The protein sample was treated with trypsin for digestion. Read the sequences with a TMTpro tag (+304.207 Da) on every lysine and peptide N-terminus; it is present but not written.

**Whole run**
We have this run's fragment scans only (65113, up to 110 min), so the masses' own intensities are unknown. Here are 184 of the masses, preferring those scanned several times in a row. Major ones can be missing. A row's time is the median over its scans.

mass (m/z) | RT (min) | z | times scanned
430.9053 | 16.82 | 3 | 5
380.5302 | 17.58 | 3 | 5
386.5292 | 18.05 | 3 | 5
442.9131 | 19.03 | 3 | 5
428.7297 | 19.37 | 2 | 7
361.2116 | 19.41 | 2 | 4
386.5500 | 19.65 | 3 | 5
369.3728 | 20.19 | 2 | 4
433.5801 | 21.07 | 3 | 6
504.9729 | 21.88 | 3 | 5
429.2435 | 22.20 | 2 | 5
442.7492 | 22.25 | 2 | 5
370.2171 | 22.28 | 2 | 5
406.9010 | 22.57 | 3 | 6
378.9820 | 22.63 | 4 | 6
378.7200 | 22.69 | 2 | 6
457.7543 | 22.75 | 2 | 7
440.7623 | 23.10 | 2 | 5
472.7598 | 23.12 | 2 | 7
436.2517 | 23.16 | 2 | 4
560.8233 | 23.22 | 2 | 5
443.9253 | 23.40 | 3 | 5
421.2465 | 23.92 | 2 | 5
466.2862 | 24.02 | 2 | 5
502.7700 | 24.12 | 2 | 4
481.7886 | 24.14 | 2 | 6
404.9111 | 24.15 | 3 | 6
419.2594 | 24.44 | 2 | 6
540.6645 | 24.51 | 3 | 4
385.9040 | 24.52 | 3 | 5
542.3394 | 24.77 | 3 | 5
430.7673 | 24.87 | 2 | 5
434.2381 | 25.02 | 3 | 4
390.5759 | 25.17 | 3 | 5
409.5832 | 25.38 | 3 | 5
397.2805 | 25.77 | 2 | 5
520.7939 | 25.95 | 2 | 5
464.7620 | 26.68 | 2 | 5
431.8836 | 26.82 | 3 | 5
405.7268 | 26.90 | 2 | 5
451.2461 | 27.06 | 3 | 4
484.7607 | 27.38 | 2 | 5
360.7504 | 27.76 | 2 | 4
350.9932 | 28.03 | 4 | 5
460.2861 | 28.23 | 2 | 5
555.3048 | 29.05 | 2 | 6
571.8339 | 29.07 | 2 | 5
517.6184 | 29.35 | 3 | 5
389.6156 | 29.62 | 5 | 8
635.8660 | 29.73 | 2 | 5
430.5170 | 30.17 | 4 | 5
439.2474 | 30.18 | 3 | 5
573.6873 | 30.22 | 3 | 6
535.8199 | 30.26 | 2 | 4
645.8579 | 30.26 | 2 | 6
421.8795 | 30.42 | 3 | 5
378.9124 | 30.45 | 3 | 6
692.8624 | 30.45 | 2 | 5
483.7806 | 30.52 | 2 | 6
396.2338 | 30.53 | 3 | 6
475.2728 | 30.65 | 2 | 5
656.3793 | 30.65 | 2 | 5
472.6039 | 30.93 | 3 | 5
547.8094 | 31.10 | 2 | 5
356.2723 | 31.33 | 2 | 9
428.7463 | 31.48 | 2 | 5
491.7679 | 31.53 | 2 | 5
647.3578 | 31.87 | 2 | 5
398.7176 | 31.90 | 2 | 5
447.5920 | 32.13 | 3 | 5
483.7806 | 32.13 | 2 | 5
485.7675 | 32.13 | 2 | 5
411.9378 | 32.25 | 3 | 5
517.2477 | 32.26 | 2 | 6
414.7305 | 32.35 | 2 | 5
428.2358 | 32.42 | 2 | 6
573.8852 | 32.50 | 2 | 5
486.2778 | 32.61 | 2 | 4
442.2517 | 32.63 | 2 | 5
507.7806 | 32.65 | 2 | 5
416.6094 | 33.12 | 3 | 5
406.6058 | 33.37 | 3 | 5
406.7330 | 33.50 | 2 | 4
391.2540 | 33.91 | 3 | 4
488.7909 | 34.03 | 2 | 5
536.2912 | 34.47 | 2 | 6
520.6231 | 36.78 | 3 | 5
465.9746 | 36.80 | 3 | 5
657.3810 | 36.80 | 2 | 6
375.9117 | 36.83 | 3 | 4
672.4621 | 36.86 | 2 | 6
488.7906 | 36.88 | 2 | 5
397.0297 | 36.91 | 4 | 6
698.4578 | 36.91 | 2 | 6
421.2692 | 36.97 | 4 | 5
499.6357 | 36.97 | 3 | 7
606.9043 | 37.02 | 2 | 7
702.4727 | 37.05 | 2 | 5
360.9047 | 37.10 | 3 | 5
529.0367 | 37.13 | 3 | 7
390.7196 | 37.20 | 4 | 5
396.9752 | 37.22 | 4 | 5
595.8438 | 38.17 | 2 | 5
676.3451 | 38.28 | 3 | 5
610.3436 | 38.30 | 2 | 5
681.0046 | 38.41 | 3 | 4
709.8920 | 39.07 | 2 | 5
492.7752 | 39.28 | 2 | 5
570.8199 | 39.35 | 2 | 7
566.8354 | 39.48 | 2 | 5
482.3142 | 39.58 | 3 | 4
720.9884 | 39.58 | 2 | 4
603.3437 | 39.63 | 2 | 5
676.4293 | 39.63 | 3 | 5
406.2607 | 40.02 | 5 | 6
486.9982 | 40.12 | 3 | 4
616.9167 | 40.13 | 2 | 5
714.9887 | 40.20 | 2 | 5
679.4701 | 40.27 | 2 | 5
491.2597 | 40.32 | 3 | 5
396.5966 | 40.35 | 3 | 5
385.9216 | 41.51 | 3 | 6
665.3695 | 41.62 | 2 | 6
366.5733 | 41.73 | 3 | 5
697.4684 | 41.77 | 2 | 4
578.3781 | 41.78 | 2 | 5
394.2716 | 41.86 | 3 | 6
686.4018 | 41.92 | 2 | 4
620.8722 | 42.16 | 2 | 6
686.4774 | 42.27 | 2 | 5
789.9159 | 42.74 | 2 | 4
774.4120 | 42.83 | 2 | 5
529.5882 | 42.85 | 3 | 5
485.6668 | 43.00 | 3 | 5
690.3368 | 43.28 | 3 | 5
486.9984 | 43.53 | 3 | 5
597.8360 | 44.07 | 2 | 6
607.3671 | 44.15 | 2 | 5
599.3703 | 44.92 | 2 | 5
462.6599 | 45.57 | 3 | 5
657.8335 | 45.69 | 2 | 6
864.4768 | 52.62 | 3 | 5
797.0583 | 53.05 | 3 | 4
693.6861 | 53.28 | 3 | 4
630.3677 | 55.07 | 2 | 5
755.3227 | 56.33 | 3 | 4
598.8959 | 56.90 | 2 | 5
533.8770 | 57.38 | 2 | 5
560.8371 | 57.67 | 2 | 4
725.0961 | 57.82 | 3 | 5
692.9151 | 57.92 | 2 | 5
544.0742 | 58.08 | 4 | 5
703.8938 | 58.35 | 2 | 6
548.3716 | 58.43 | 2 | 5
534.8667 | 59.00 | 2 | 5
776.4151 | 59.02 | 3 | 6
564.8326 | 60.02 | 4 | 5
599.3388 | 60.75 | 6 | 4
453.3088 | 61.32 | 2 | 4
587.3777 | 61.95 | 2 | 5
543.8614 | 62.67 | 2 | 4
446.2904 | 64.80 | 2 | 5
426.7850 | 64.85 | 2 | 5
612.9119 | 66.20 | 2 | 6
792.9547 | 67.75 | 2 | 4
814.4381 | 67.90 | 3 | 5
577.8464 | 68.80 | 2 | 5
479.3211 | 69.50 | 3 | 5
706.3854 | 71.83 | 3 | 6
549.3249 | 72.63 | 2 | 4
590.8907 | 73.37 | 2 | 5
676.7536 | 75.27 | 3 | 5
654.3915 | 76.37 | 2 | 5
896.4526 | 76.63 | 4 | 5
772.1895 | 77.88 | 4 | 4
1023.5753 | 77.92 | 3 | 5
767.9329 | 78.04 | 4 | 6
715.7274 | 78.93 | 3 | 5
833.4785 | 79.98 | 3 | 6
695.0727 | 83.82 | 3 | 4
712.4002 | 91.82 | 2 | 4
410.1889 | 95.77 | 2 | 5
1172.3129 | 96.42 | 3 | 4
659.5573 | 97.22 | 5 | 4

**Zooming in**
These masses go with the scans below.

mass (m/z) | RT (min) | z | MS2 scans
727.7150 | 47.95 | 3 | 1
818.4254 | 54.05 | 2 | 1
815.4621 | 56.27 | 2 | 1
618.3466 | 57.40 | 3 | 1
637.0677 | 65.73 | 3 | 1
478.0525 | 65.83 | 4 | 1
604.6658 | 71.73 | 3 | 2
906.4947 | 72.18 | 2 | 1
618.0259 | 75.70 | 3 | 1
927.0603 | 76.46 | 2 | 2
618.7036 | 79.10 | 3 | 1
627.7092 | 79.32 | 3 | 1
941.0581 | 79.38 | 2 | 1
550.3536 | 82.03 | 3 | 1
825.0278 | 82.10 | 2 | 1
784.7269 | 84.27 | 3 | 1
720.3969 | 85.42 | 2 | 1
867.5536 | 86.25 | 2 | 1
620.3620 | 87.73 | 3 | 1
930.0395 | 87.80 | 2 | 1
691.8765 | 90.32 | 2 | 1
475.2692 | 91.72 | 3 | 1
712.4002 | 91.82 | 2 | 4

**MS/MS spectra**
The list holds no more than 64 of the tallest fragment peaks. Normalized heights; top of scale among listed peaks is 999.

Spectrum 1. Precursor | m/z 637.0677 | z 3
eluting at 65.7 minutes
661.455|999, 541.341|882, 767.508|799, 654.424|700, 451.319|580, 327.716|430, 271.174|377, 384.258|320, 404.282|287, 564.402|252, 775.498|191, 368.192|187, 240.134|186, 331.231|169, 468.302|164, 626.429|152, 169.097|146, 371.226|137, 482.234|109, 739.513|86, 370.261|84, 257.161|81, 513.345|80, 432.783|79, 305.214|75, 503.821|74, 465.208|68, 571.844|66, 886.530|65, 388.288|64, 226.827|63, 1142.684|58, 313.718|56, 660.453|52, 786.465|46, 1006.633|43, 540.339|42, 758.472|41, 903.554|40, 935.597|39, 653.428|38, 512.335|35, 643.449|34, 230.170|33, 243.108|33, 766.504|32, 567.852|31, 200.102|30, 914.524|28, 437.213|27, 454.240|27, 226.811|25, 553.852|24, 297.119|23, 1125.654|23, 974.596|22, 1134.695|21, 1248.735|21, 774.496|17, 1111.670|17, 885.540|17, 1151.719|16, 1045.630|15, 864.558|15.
Peak identities:
451.319 y1
564.402 y2
661.455 y3
331.231 y3^2
775.498 y4
903.554 y5
974.596 y6
1045.630 y7
1142.684 y8
571.844 y8^2
404.282 b1
541.341 b2
271.174 b2^2
654.424 b3
327.716 b3^2
767.508 b4
384.258 b4^2
864.558 b5
432.783 b5^2
935.597 b6
468.302 b6^2
1006.633 b7
503.821 b7^2
1134.695 b8
567.852 b8^2
1248.735 b9
643.449 y3-18
758.472 y4-17
886.530 y5-17
1125.654 y8-17
513.345 a2
626.429 a3
739.513 a4
169.097 int PA
200.102 int AQ
240.134 int PAA
243.108 int QN
368.192 int PAAQ
482.234 int PAAQN
305.214 whole tag
Leading candidate: VHIIPAAQNPLK 0.99

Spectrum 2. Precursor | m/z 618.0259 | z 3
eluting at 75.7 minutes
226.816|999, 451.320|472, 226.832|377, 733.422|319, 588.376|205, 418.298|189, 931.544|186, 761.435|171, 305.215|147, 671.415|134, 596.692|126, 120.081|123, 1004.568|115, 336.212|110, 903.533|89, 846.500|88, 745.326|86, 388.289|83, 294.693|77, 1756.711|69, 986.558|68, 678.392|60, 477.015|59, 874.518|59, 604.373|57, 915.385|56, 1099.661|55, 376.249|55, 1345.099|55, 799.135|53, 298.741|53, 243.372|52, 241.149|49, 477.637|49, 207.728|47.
Peak identities:
451.320 y1
588.376 y2
294.693 y2^2
418.298 b1
604.373 b2
733.422 b3
846.500 b4
903.533 b5
1004.568 b6
671.415 y3-64
931.544 y5-18
986.558 b6-18
1099.661 b7-18
596.692 parent-64^3
305.215 whole tag
Leading candidate: LWEIGTIM[Oxidation]HK 0.99

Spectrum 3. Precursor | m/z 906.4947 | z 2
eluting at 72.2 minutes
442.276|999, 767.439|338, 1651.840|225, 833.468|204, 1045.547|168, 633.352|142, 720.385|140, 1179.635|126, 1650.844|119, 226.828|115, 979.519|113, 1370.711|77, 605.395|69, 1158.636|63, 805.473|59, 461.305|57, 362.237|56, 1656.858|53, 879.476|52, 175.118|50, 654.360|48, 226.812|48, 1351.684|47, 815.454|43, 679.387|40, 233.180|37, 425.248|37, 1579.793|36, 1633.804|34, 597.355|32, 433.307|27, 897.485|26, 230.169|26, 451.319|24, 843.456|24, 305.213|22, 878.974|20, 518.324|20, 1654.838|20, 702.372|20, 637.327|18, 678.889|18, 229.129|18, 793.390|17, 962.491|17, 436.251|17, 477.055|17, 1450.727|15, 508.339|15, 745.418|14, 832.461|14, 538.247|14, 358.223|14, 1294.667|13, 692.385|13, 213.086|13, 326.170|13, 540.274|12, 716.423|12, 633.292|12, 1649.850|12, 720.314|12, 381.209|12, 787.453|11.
Peak identities:
175.118 y1
442.276 y4
654.360 y6
767.439 y7
979.519 y9
1179.635 y11
1294.667 y12
1351.684 y13
362.237 b1
461.305 b2
518.324 b3
633.352 b4
720.385 b5
833.468 b6
1045.547 b8
1158.636 b9
1370.711 b11
229.129 y2-17
425.248 y4-17
540.274 y5-17
637.327 y6-17
962.491 y9-17
702.372 b5-18
815.454 b6-18
433.307 a2
692.385 a5
805.473 a6
897.485 parent-18^2
213.086 int PD
326.170 int IPD
538.247 int PDIPD
305.213 whole tag
Leading candidate: GVGN[Deamidated]SIPDIPDPVAR 0.99

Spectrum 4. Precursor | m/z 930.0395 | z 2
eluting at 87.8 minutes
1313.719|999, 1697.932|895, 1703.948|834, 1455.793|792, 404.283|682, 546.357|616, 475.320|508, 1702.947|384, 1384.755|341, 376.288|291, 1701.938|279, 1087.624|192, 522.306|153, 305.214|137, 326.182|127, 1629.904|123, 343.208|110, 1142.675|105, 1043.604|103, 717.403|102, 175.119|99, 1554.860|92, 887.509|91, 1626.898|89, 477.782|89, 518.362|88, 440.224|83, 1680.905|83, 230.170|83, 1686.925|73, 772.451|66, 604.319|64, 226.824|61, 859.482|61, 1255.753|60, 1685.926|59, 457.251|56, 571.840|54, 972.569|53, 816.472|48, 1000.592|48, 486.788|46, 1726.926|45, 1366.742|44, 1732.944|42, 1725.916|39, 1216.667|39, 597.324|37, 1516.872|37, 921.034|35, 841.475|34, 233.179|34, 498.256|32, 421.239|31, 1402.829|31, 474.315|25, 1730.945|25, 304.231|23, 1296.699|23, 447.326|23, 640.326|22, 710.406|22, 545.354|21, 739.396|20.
Peak identities:
175.119 y1
343.208 y3
457.251 y4
604.319 y5
717.403 y6
816.472 y7
887.509 y8
1000.592 y9
1087.624 y10
1216.667 y11
1313.719 y12
1384.755 y13
1455.793 y14
404.283 b1
475.320 b2
546.357 b3
772.451 b5
859.482 b6
972.569 b7
1043.604 b8
1142.675 b9
1255.753 b10
1402.829 b11
1516.872 b12
326.182 y3-17
440.224 y4-17
1296.699 y12-17
1366.742 y13-18
841.475 b6-18
376.288 a1
447.326 a2
518.362 a3
921.034 parent-18^2
498.256 int PESLA
597.324 int PESLAV
305.214 whole tag
Leading candidate: VAAPESLAVLFNPAR 0.99

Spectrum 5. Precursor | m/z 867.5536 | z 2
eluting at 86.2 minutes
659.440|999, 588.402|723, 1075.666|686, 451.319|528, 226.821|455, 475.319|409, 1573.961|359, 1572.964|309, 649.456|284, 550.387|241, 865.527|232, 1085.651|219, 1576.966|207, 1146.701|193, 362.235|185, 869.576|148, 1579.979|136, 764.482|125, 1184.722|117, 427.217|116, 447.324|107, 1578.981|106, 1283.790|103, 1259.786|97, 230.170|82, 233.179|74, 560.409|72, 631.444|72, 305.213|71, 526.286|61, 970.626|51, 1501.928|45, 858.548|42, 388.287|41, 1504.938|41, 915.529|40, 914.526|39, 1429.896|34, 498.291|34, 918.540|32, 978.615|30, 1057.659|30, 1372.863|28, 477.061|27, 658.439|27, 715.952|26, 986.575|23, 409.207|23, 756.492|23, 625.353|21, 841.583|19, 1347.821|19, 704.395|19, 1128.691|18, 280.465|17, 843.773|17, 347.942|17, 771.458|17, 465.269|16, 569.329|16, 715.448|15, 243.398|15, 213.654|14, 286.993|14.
Peak identities:
451.319 y1
550.387 y2
649.456 y3
764.482 y4
865.527 y5
978.615 y6
1075.666 y7
1146.701 y8
1259.786 y9
1372.863 y10
362.235 b1
475.319 b2
588.402 b3
659.440 b4
756.492 b5
869.576 b6
970.626 b7
1085.651 b8
1184.722 b9
1283.790 b10
631.444 y3-18
1057.659 y7-18
1128.691 y8-18
447.324 a2
560.409 a3
841.583 a6
858.548 parent-18^2
427.217 int PITD
526.286 int PITDV
625.353 int PITDVV
305.213 whole tag
Leading candidate: GLLAPITDVVK 0.99

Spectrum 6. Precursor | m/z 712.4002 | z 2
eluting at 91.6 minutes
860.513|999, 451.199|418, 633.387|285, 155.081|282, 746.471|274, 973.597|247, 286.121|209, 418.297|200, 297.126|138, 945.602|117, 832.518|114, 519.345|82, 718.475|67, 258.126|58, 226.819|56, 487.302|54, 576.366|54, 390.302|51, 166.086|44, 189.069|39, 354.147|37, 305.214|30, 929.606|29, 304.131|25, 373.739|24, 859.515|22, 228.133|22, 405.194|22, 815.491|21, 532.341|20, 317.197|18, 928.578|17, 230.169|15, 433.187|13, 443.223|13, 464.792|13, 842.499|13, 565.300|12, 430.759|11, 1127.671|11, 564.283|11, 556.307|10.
Peak identities:
166.086 y1
297.126 y2
354.147 y3
451.199 y4
564.283 y5
418.297 b1
519.345 b2
576.366 b3
633.387 b4
746.471 b5
860.513 b6
973.597 b7
1127.671 b9
433.187 y4-18
842.499 b6-18
390.302 a1
718.475 a5
832.518 a6
945.602 a7
155.081 int PG
189.069 int GM
228.133 int LN
286.121 int PGM
305.214 whole tag
Leading candidate: ITGGLNIPGMF 0.99

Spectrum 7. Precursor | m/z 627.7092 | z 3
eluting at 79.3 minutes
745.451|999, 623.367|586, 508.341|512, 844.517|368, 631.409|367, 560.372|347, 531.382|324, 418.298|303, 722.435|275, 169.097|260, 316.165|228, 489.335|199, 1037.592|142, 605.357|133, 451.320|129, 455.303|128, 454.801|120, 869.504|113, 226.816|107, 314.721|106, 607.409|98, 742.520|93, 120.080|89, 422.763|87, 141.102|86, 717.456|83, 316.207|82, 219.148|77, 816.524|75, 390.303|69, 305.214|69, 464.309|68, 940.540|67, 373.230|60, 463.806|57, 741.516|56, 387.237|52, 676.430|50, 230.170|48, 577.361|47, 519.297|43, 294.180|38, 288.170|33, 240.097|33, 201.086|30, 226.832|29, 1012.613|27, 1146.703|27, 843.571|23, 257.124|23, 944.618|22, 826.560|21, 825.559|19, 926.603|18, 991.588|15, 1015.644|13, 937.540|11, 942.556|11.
Peak identities:
451.320 y1
508.341 y2
623.367 y3
722.435 y4
869.504 y5
940.540 y6
1037.592 y7
519.297 y7^2
418.298 b1
489.335 b2
560.372 b3
631.409 b4
745.451 b5
844.517 b6
1012.613 b8
605.357 y3-18
390.303 a1
717.456 a5
816.524 a6
141.102 int PA-28
169.097 int PA
257.124 int AAN
316.165 int PAF
120.080 immonium F
305.214 whole tag
Leading candidate: IAAANVPAFVS[Formyl]GK 0.90

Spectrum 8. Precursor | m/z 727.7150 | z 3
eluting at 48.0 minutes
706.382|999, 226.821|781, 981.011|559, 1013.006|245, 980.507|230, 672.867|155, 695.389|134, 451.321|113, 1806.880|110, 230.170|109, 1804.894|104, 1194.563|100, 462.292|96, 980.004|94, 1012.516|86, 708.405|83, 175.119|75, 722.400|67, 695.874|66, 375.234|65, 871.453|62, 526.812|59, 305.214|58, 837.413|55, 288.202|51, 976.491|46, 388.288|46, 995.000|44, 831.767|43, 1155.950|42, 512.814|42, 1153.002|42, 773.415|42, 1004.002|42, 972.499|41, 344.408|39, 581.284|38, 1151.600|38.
Peak identities:
175.119 y1
288.202 y2
375.234 y3
837.413 y7
462.292 b3^2
526.812 b4^2
672.867 b6^2
722.400 b7^2
1806.880 b10
1004.002 b12^2
773.415 y7-64
1194.563 y10-64
995.000 b12-18^2
706.382 parent-64^3
305.214 whole tag
Leading candidate: AKDEYEVM[Oxidation]SESIR 0.99

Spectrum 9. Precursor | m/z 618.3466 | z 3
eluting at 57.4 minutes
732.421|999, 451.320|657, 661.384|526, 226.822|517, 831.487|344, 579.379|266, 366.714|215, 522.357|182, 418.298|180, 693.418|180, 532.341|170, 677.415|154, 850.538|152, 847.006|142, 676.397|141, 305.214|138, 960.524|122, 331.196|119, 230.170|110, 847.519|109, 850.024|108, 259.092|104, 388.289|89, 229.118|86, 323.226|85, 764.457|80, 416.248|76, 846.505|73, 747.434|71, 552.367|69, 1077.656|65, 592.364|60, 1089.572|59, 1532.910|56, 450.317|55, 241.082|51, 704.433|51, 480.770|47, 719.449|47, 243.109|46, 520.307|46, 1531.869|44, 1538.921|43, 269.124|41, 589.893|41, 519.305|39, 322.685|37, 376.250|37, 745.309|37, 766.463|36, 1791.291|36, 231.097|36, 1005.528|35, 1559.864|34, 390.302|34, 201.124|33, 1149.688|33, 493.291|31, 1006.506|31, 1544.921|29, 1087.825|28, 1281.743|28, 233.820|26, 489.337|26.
Peak identities:
451.320 y1
522.357 y2
579.379 y3
693.418 y4
764.457 y5
418.298 b1
532.341 b2
661.384 b3
732.421 b4
831.487 b5
960.524 b6
1089.572 b7
676.397 y4-17
747.434 y5-17
390.302 a1
201.124 int VE-28
229.118 int VE
231.097 int EE-28
241.082 int EE-18
243.109 int ANG
259.092 int EE
305.214 whole tag
Leading candidate: LNEAVEEANGAK 0.99

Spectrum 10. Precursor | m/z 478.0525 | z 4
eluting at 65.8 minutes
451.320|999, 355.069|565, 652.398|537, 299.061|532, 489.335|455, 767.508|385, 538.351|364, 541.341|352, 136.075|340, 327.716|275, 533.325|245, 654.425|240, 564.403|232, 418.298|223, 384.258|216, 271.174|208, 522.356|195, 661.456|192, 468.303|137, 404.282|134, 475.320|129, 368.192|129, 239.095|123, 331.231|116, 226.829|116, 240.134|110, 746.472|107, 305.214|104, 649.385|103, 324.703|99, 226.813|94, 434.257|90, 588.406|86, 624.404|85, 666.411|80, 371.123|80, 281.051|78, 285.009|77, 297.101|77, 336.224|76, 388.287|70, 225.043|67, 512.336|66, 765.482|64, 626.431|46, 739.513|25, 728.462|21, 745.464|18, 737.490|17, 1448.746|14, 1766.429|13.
Same neutral mass as scan 1, in a different charge state and at about the same time. The peaks in common include scan 1's b3^2, b4, b4^2, b6^2, y1, y2, y3 and y3^2.
Peak identities:
451.320 y1
564.403 y2
661.456 y3
331.231 y3^2
404.282 b1
541.341 b2
271.174 b2^2
654.425 b3
327.716 b3^2
767.508 b4
384.258 b4^2
468.303 b6^2
626.431 a3
739.513 a4
240.134 int PAA
368.192 int PAAQ
305.214 whole tag
Leading candidate: VHIIPAAQNPLK 0.99

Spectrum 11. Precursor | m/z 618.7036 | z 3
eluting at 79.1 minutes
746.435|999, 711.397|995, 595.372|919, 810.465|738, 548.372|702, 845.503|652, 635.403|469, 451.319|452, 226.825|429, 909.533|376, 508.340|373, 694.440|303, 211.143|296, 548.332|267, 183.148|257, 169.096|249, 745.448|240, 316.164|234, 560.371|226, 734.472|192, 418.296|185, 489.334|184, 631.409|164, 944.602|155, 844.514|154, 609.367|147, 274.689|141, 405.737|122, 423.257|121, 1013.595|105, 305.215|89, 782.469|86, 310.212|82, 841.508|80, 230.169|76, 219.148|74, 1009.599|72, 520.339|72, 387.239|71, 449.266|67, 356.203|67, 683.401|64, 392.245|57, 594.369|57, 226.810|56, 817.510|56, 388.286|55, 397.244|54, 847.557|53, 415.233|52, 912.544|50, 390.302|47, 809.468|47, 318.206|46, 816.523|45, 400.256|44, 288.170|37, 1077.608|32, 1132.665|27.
Compared with scan 7, this peptide measures about 27.02 Da lighter. Recurring here: scan 7's b1, b2, b3, b4, y1 and y2.
Peak identities:
451.319 y1
508.340 y2
595.372 y3
694.440 y4
841.508 y5
912.544 y6
1009.599 y7
418.296 b1
489.334 b2
560.371 b3
631.409 b4
746.435 b5
845.503 b6
1013.595 b8
390.302 a1
817.510 a6
316.164 int PAF
415.233 int VPAF
305.215 whole tag
Leading candidate: IAAAN[Deamidated]VPAFVSGK 0.99

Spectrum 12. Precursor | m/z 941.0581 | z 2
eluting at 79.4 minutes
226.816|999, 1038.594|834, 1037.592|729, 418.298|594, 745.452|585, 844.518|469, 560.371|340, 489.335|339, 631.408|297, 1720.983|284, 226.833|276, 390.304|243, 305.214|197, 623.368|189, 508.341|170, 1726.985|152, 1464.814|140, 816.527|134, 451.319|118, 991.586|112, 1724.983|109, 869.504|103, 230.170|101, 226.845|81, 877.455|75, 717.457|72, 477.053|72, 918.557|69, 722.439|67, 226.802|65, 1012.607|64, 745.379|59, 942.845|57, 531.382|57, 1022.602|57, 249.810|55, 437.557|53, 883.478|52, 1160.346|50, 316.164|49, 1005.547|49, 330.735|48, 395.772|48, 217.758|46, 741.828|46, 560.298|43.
Same neutral mass as scan 7, at another charge and at about the same time. Recurring here: that scan's b6, b8, y1, y2, y3, y4, y5 and y7.
Peak identities:
451.319 y1
508.341 y2
623.368 y3
722.439 y4
869.504 y5
1037.592 y7
418.298 b1
489.335 b2
560.371 b3
631.408 b4
745.452 b5
844.518 b6
1012.607 b8
390.304 a1
717.457 a5
816.527 a6
316.164 int PAF
305.214 whole tag
1038.594 y7 isotope
Leading candidate: IAAANVPAFVS[Formyl]GK 0.90

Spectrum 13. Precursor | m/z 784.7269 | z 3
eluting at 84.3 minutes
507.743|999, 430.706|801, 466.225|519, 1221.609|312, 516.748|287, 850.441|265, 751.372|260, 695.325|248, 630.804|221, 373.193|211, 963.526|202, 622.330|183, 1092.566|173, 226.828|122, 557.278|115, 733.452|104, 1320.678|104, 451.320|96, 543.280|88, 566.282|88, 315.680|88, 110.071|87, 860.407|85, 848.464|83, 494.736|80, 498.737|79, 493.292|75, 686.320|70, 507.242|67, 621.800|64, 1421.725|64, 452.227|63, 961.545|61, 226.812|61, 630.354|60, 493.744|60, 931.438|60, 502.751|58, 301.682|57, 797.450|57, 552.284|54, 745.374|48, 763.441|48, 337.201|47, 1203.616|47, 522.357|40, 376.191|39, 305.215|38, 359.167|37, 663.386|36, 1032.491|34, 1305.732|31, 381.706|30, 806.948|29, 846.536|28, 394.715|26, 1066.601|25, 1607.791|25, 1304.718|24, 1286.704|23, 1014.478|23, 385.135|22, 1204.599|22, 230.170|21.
Peak identities:
376.191 y3
622.330 y5
751.372 y6
850.441 y7
963.526 y8
1092.566 y9
1221.609 y10
1320.678 y11
1421.725 y12
1607.791 y14
493.292 b2
630.354 b3
315.680 b3^2
745.374 b4
373.193 b4^2
860.407 b5
430.706 b5^2
931.438 b6
466.225 b6^2
1032.491 b7
516.748 b7^2
566.282 b8^2
630.804 b9^2
695.325 b10^2
359.167 y3-17
1014.478 b7-18
507.743 b7-18^2
557.278 b8-18^2
621.800 b9-18^2
686.320 b10-18^2
110.071 immonium H
305.215 whole tag
Leading candidate: TSHDDATVEELVEFVNSR 0.99
Probable co-eluting peptide: MNIGQILETHLGM[Oxidation]AAK [z=3] - y1 451.320, y2 522.357, b3 663.386, y5 797.450, b5 848.464, b6 961.545, b9 1304.718

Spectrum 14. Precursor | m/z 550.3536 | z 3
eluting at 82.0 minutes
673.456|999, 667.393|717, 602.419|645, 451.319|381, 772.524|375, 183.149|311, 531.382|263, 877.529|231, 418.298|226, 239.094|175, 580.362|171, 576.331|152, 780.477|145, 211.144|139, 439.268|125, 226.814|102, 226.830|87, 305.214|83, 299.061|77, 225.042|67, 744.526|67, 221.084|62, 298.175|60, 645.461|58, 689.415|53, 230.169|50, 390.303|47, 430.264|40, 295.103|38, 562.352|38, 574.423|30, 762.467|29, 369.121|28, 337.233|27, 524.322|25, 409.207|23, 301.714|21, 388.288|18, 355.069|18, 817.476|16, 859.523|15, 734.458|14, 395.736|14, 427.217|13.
Peak identities:
451.319 y1
580.362 y2
667.393 y3
780.477 y4
877.529 y5
439.268 y5^2
524.322 y7^2
418.298 b1
531.382 b2
602.419 b3
673.456 b4
772.524 b5
562.352 y2-18
762.467 y4-18
859.523 y5-18
430.264 y5-18^2
390.303 a1
574.423 a3
645.461 a4
744.526 a5
183.149 int PL-28
211.144 int PL
298.175 int PLS
427.217 int PLSE
305.214 whole tag
Leading candidate: LLAAVPLSEK 0.99

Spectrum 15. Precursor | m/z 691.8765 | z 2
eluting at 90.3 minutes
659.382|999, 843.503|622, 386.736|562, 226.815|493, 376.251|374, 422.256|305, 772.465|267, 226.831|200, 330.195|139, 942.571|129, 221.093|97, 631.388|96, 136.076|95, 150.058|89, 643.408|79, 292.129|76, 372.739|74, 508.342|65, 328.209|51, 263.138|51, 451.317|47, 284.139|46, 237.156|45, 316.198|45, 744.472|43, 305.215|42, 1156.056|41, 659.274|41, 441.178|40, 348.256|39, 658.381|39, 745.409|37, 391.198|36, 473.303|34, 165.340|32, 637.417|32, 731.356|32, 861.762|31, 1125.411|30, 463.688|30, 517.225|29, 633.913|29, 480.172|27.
Peak identities:
150.058 y1
221.093 y2
441.178 y4
376.251 b1
473.303 b2
659.382 b3
772.465 b4
843.503 b5
942.571 b6
348.256 a1
631.388 a3
744.472 a4
263.138 int VY
284.139 int PW
292.129 int YGA
391.198 int AVYG
136.076 immonium Y
305.215 whole tag
Leading candidate: APWIAVYGAM 0.99

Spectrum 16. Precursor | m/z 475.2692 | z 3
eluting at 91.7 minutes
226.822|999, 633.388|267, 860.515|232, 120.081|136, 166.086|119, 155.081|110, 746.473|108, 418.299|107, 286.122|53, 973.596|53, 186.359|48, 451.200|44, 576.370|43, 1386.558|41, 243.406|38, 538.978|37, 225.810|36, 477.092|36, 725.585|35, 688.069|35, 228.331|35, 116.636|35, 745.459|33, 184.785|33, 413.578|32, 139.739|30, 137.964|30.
Same neutral mass as scan 6, at another charge and at about the same time. Shared peaks include scan 6's b1, b3, b4, b5, b6, b7, y1 and y4.
Peak identities:
166.086 y1
451.200 y4
418.299 b1
576.370 b3
633.388 b4
746.473 b5
860.515 b6
973.596 b7
286.122 int PGM
120.081 immonium F
Leading candidate: ITGGLNIPGMF 0.99

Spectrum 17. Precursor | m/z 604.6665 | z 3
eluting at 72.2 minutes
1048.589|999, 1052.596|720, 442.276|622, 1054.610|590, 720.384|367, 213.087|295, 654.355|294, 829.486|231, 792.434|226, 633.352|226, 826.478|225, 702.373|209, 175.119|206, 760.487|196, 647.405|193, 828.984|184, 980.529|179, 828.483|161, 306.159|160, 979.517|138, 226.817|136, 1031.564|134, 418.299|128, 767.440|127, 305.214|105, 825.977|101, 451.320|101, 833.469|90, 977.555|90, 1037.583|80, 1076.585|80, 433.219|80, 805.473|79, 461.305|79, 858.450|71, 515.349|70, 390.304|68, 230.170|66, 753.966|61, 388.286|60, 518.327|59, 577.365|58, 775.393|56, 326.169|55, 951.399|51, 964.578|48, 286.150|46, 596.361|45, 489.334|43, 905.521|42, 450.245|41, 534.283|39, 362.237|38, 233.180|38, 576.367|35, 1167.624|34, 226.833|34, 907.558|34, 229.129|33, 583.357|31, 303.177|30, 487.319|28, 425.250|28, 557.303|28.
The same neutral mass as scan 3, at another charge and at about the same time. The peaks in common include scan 3's b4, b5, b6, y1, y4, y6, y7 and y9.
Peak identities:
175.119 y1
442.276 y4
557.303 y5
654.355 y6
767.440 y7
979.517 y9
362.237 b1
461.305 b2
518.327 b3
633.352 b4
720.384 b5
833.469 b6
229.129 y2-17
425.250 y4-17
702.373 b5-18
805.473 a6
326.169 int IPD
305.214 whole tag
Leading candidate: GVGN[Deamidated]SIPDIPDPVAR 0.99

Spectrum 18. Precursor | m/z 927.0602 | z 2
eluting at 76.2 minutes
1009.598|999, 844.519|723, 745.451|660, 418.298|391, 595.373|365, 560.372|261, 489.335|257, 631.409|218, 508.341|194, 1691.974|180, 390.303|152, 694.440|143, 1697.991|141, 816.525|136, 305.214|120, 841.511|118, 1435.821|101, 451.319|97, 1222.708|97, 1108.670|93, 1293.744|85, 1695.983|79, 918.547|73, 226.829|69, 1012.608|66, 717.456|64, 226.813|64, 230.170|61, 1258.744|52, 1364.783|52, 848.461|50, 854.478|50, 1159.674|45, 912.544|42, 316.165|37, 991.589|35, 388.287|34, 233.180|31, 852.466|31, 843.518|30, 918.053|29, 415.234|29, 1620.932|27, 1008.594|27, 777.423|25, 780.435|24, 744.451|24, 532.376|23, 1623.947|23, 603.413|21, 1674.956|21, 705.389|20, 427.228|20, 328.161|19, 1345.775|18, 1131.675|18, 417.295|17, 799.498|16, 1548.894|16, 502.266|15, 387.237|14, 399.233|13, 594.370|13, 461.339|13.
Relative to scan 11, the neutral mass is about 0.98 Da lighter. The peaks in common include scan 11's b4, y1, y2, y3, y4, y5, y6 and y7. Shifted by that mass: scan 11's b5 to 745.451, b6 to 844.519, b8 to 1012.608.
Peak identities:
451.319 y1
508.341 y2
595.373 y3
694.440 y4
841.511 y5
912.544 y6
1009.598 y7
1108.670 y8
1222.708 y9
1293.744 y10
1364.783 y11
1435.821 y12
418.298 b1
489.335 b2
560.372 b3
631.409 b4
745.451 b5
844.519 b6
1012.608 b8
1159.674 b9
1258.744 b10
1345.775 b11
991.589 y7-18
390.303 a1
461.339 a2
532.376 a3
603.413 a4
717.456 a5
816.525 a6
1131.675 a9
918.053 parent-18^2
918.547 parent-17^2
316.165 int PAF
328.161 int AAAN
415.234 int VPAF
502.266 int PAFVS
305.214 whole tag
Leading candidate: IAAANVPAFVSGK 0.99

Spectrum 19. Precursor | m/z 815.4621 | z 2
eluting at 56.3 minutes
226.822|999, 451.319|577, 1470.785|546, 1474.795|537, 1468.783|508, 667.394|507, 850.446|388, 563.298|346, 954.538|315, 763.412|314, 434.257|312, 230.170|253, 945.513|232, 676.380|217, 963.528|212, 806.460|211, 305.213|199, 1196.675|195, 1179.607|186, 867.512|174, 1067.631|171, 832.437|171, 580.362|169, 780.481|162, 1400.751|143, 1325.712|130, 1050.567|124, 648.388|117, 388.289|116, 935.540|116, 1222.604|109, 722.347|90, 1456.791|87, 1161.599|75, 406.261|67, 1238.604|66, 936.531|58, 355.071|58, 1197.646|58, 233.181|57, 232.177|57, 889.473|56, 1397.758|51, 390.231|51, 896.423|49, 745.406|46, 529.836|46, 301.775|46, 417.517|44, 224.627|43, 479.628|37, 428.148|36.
Peak identities:
451.319 y1
580.362 y2
667.394 y3
780.481 y4
867.512 y5
954.538 y6
1067.631 y7
1196.675 y8
434.257 b1
563.298 b2
676.380 b3
763.412 b4
850.446 b5
963.528 b6
1050.567 b7
1179.607 b8
936.531 y6-18
745.406 b4-18
832.437 b5-18
945.513 b6-18
1161.599 b8-18
406.261 a1
648.388 a3
935.540 a6
806.460 parent-18^2
305.213 whole tag
Leading candidate: EELSSISEK 0.99

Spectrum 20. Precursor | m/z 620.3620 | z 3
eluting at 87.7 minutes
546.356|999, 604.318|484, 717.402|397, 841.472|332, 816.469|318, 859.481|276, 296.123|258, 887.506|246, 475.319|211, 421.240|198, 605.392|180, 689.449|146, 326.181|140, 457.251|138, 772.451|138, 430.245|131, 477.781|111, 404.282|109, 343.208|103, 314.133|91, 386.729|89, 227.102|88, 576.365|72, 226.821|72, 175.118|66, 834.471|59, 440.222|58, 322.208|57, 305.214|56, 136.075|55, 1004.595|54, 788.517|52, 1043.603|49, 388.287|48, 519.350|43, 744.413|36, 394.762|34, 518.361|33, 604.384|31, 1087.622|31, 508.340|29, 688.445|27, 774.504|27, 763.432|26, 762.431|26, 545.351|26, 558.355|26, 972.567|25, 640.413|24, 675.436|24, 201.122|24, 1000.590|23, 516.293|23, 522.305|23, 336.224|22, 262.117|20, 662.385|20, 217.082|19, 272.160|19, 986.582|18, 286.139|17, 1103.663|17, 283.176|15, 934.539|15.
The same neutral mass as scan 4, in a different charge state and at about the same time. Shared peaks include that scan's y3, y4, y5, y6, y7, y8, y9 and y10.
Peak identities:
175.118 y1
343.208 y3
457.251 y4
604.318 y5
717.402 y6
816.469 y7
887.506 y8
1000.590 y9
1087.622 y10
404.282 b1
475.319 b2
546.356 b3
772.451 b5
859.481 b6
972.567 b7
1043.603 b8
326.181 y3-17
440.222 y4-17
841.472 b6-18
518.361 a3
201.122 int SL
217.082 int ES
227.102 int PE
262.117 int FN
272.160 int SLA
296.123 int PES-18
314.133 int PES
305.214 whole tag
Leading candidate: VAAPESLAVLFNPAR 0.99
Probable co-eluting peptide: IGTLVSEVVEIKPGK [z=4] - y2 508.340, b3 576.365, y3 605.392, b4 689.449, b5 788.517, b7 1004.595, b8 1103.663

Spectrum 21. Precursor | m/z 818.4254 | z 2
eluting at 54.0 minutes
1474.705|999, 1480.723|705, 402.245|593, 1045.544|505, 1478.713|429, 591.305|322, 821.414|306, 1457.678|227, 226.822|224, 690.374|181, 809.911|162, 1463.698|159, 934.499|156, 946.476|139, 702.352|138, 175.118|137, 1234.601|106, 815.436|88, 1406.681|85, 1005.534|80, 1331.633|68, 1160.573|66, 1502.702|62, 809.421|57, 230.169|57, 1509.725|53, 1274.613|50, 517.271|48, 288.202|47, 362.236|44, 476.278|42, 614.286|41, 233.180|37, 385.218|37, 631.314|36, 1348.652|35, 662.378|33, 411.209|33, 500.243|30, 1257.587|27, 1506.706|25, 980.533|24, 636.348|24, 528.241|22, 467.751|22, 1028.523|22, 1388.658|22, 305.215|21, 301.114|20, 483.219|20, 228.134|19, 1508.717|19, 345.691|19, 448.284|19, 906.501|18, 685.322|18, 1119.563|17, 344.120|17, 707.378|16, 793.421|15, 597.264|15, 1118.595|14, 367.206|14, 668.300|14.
Peak identities:
175.118 y1
288.202 y2
402.245 y3
517.271 y4
631.314 y5
702.352 y6
815.436 y7
946.476 y8
1045.544 y9
1160.573 y10
1274.613 y11
362.236 b1
476.278 b2
591.305 b3
690.374 b4
821.414 b5
934.499 b6
1005.534 b7
1234.601 b9
1348.652 b10
385.218 y3-17
500.243 y4-17
614.286 y5-17
685.322 y6-17
1028.523 y9-17
1257.587 y11-17
448.284 a2
662.378 a4
793.421 a5
906.501 a6
809.421 parent-18^2
809.911 parent-17^2
228.134 int NL
301.114 int AND
344.120 int NDN
305.215 whole tag
Leading candidate: GNDVMIANDNLR 0.99

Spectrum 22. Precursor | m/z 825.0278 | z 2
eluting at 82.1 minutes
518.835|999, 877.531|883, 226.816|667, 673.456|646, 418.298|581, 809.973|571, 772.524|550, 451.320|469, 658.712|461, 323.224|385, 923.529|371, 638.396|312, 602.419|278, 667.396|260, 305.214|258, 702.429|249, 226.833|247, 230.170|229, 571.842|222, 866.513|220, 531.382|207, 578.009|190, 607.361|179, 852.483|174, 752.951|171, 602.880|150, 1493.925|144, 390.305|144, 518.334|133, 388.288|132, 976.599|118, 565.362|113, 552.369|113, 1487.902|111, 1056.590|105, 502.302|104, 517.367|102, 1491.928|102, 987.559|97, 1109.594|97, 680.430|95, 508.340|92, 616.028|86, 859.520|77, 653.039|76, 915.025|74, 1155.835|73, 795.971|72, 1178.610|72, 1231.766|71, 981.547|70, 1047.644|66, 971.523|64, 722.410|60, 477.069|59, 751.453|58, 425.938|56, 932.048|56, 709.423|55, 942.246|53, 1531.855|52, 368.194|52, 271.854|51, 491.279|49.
Same neutral mass as scan 14, in a different charge state and at about the same time. Shared peaks include scan 14's b1, b2, b3, b4, b5, y1, y3 and y5.
Peak identities:
451.320 y1
667.396 y3
877.531 y5
976.599 y6
1047.644 y7
1231.766 y9
418.298 b1
531.382 b2
602.419 b3
673.456 b4
772.524 b5
859.520 y5-18
390.305 a1
305.214 whole tag
Leading candidate: LLAAVPLSEK 0.99

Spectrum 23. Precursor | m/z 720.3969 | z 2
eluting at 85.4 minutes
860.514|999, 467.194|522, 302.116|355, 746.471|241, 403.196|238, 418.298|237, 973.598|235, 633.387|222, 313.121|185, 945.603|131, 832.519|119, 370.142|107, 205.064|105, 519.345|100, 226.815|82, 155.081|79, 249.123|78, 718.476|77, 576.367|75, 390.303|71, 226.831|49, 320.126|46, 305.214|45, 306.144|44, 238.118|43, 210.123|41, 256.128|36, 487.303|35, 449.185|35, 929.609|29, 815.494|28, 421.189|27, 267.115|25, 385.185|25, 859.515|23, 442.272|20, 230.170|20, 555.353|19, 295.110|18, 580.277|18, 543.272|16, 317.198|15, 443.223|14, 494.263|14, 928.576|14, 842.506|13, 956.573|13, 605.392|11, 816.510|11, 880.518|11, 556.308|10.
Compared with scan 6, the neutral mass is about 15.99 Da heavier. Shared peaks include that scan's b1, b2, b3, b4, b5, b6 and b7. Moved by the same mass: that scan's y2 to 313.121, y3 to 370.142, y4 to 467.194, y5 to 580.277.
Peak identities:
313.121 y2
370.142 y3
467.194 y4
580.277 y5
418.298 b1
519.345 b2
576.367 b3
633.387 b4
746.471 b5
860.514 b6
973.598 b7
249.123 y2-64
295.110 y2-18
306.144 y3-64
403.196 y4-64
449.185 y4-18
842.506 b6-18
956.573 b7-17
390.303 a1
605.392 a4
718.476 a5
832.519 a6
945.603 a7
155.081 int PG
205.064 int GM[Oxidation]
302.116 int PGM[Oxidation]
305.214 whole tag
Leading candidate: ITGGLNIPGM[Oxidation]F 0.99

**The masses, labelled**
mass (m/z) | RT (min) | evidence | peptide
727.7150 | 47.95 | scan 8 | AKDEYEVM[Oxidation]SESIR
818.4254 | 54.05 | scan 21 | GNDVMIANDNLR
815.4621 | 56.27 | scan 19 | EELSSISEK
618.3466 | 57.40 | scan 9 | LNEAVEEANGAK
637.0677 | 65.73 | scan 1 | VHIIPAAQNPLK
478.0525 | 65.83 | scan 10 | VHIIPAAQNPLK
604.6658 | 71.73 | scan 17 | GVGN[Deamidated]SIPDIPDPVAR
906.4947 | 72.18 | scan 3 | GVGN[Deamidated]SIPDIPDPVAR
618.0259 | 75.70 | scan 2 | LWEIGTIM[Oxidation]HK
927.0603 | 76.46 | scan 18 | IAAANVPAFVSGK
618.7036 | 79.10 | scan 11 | IAAAN[Deamidated]VPAFVSGK
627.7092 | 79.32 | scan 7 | IAAANVPAFVS[Formyl]GK
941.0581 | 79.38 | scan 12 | IAAANVPAFVS[Formyl]GK
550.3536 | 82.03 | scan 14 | LLAAVPLSEK
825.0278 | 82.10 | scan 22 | LLAAVPLSEK
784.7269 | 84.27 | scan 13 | TSHDDATVEELVEFVNSR
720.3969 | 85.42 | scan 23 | ITGGLNIPGM[Oxidation]F
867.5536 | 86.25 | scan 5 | GLLAPITDVVK
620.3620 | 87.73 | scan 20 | VAAPESLAVLFNPAR
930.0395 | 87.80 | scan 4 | VAAPESLAVLFNPAR
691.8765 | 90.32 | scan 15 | APWIAVYGAM
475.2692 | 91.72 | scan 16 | ITGGLNIPGMF
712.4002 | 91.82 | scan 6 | ITGGLNIPGMF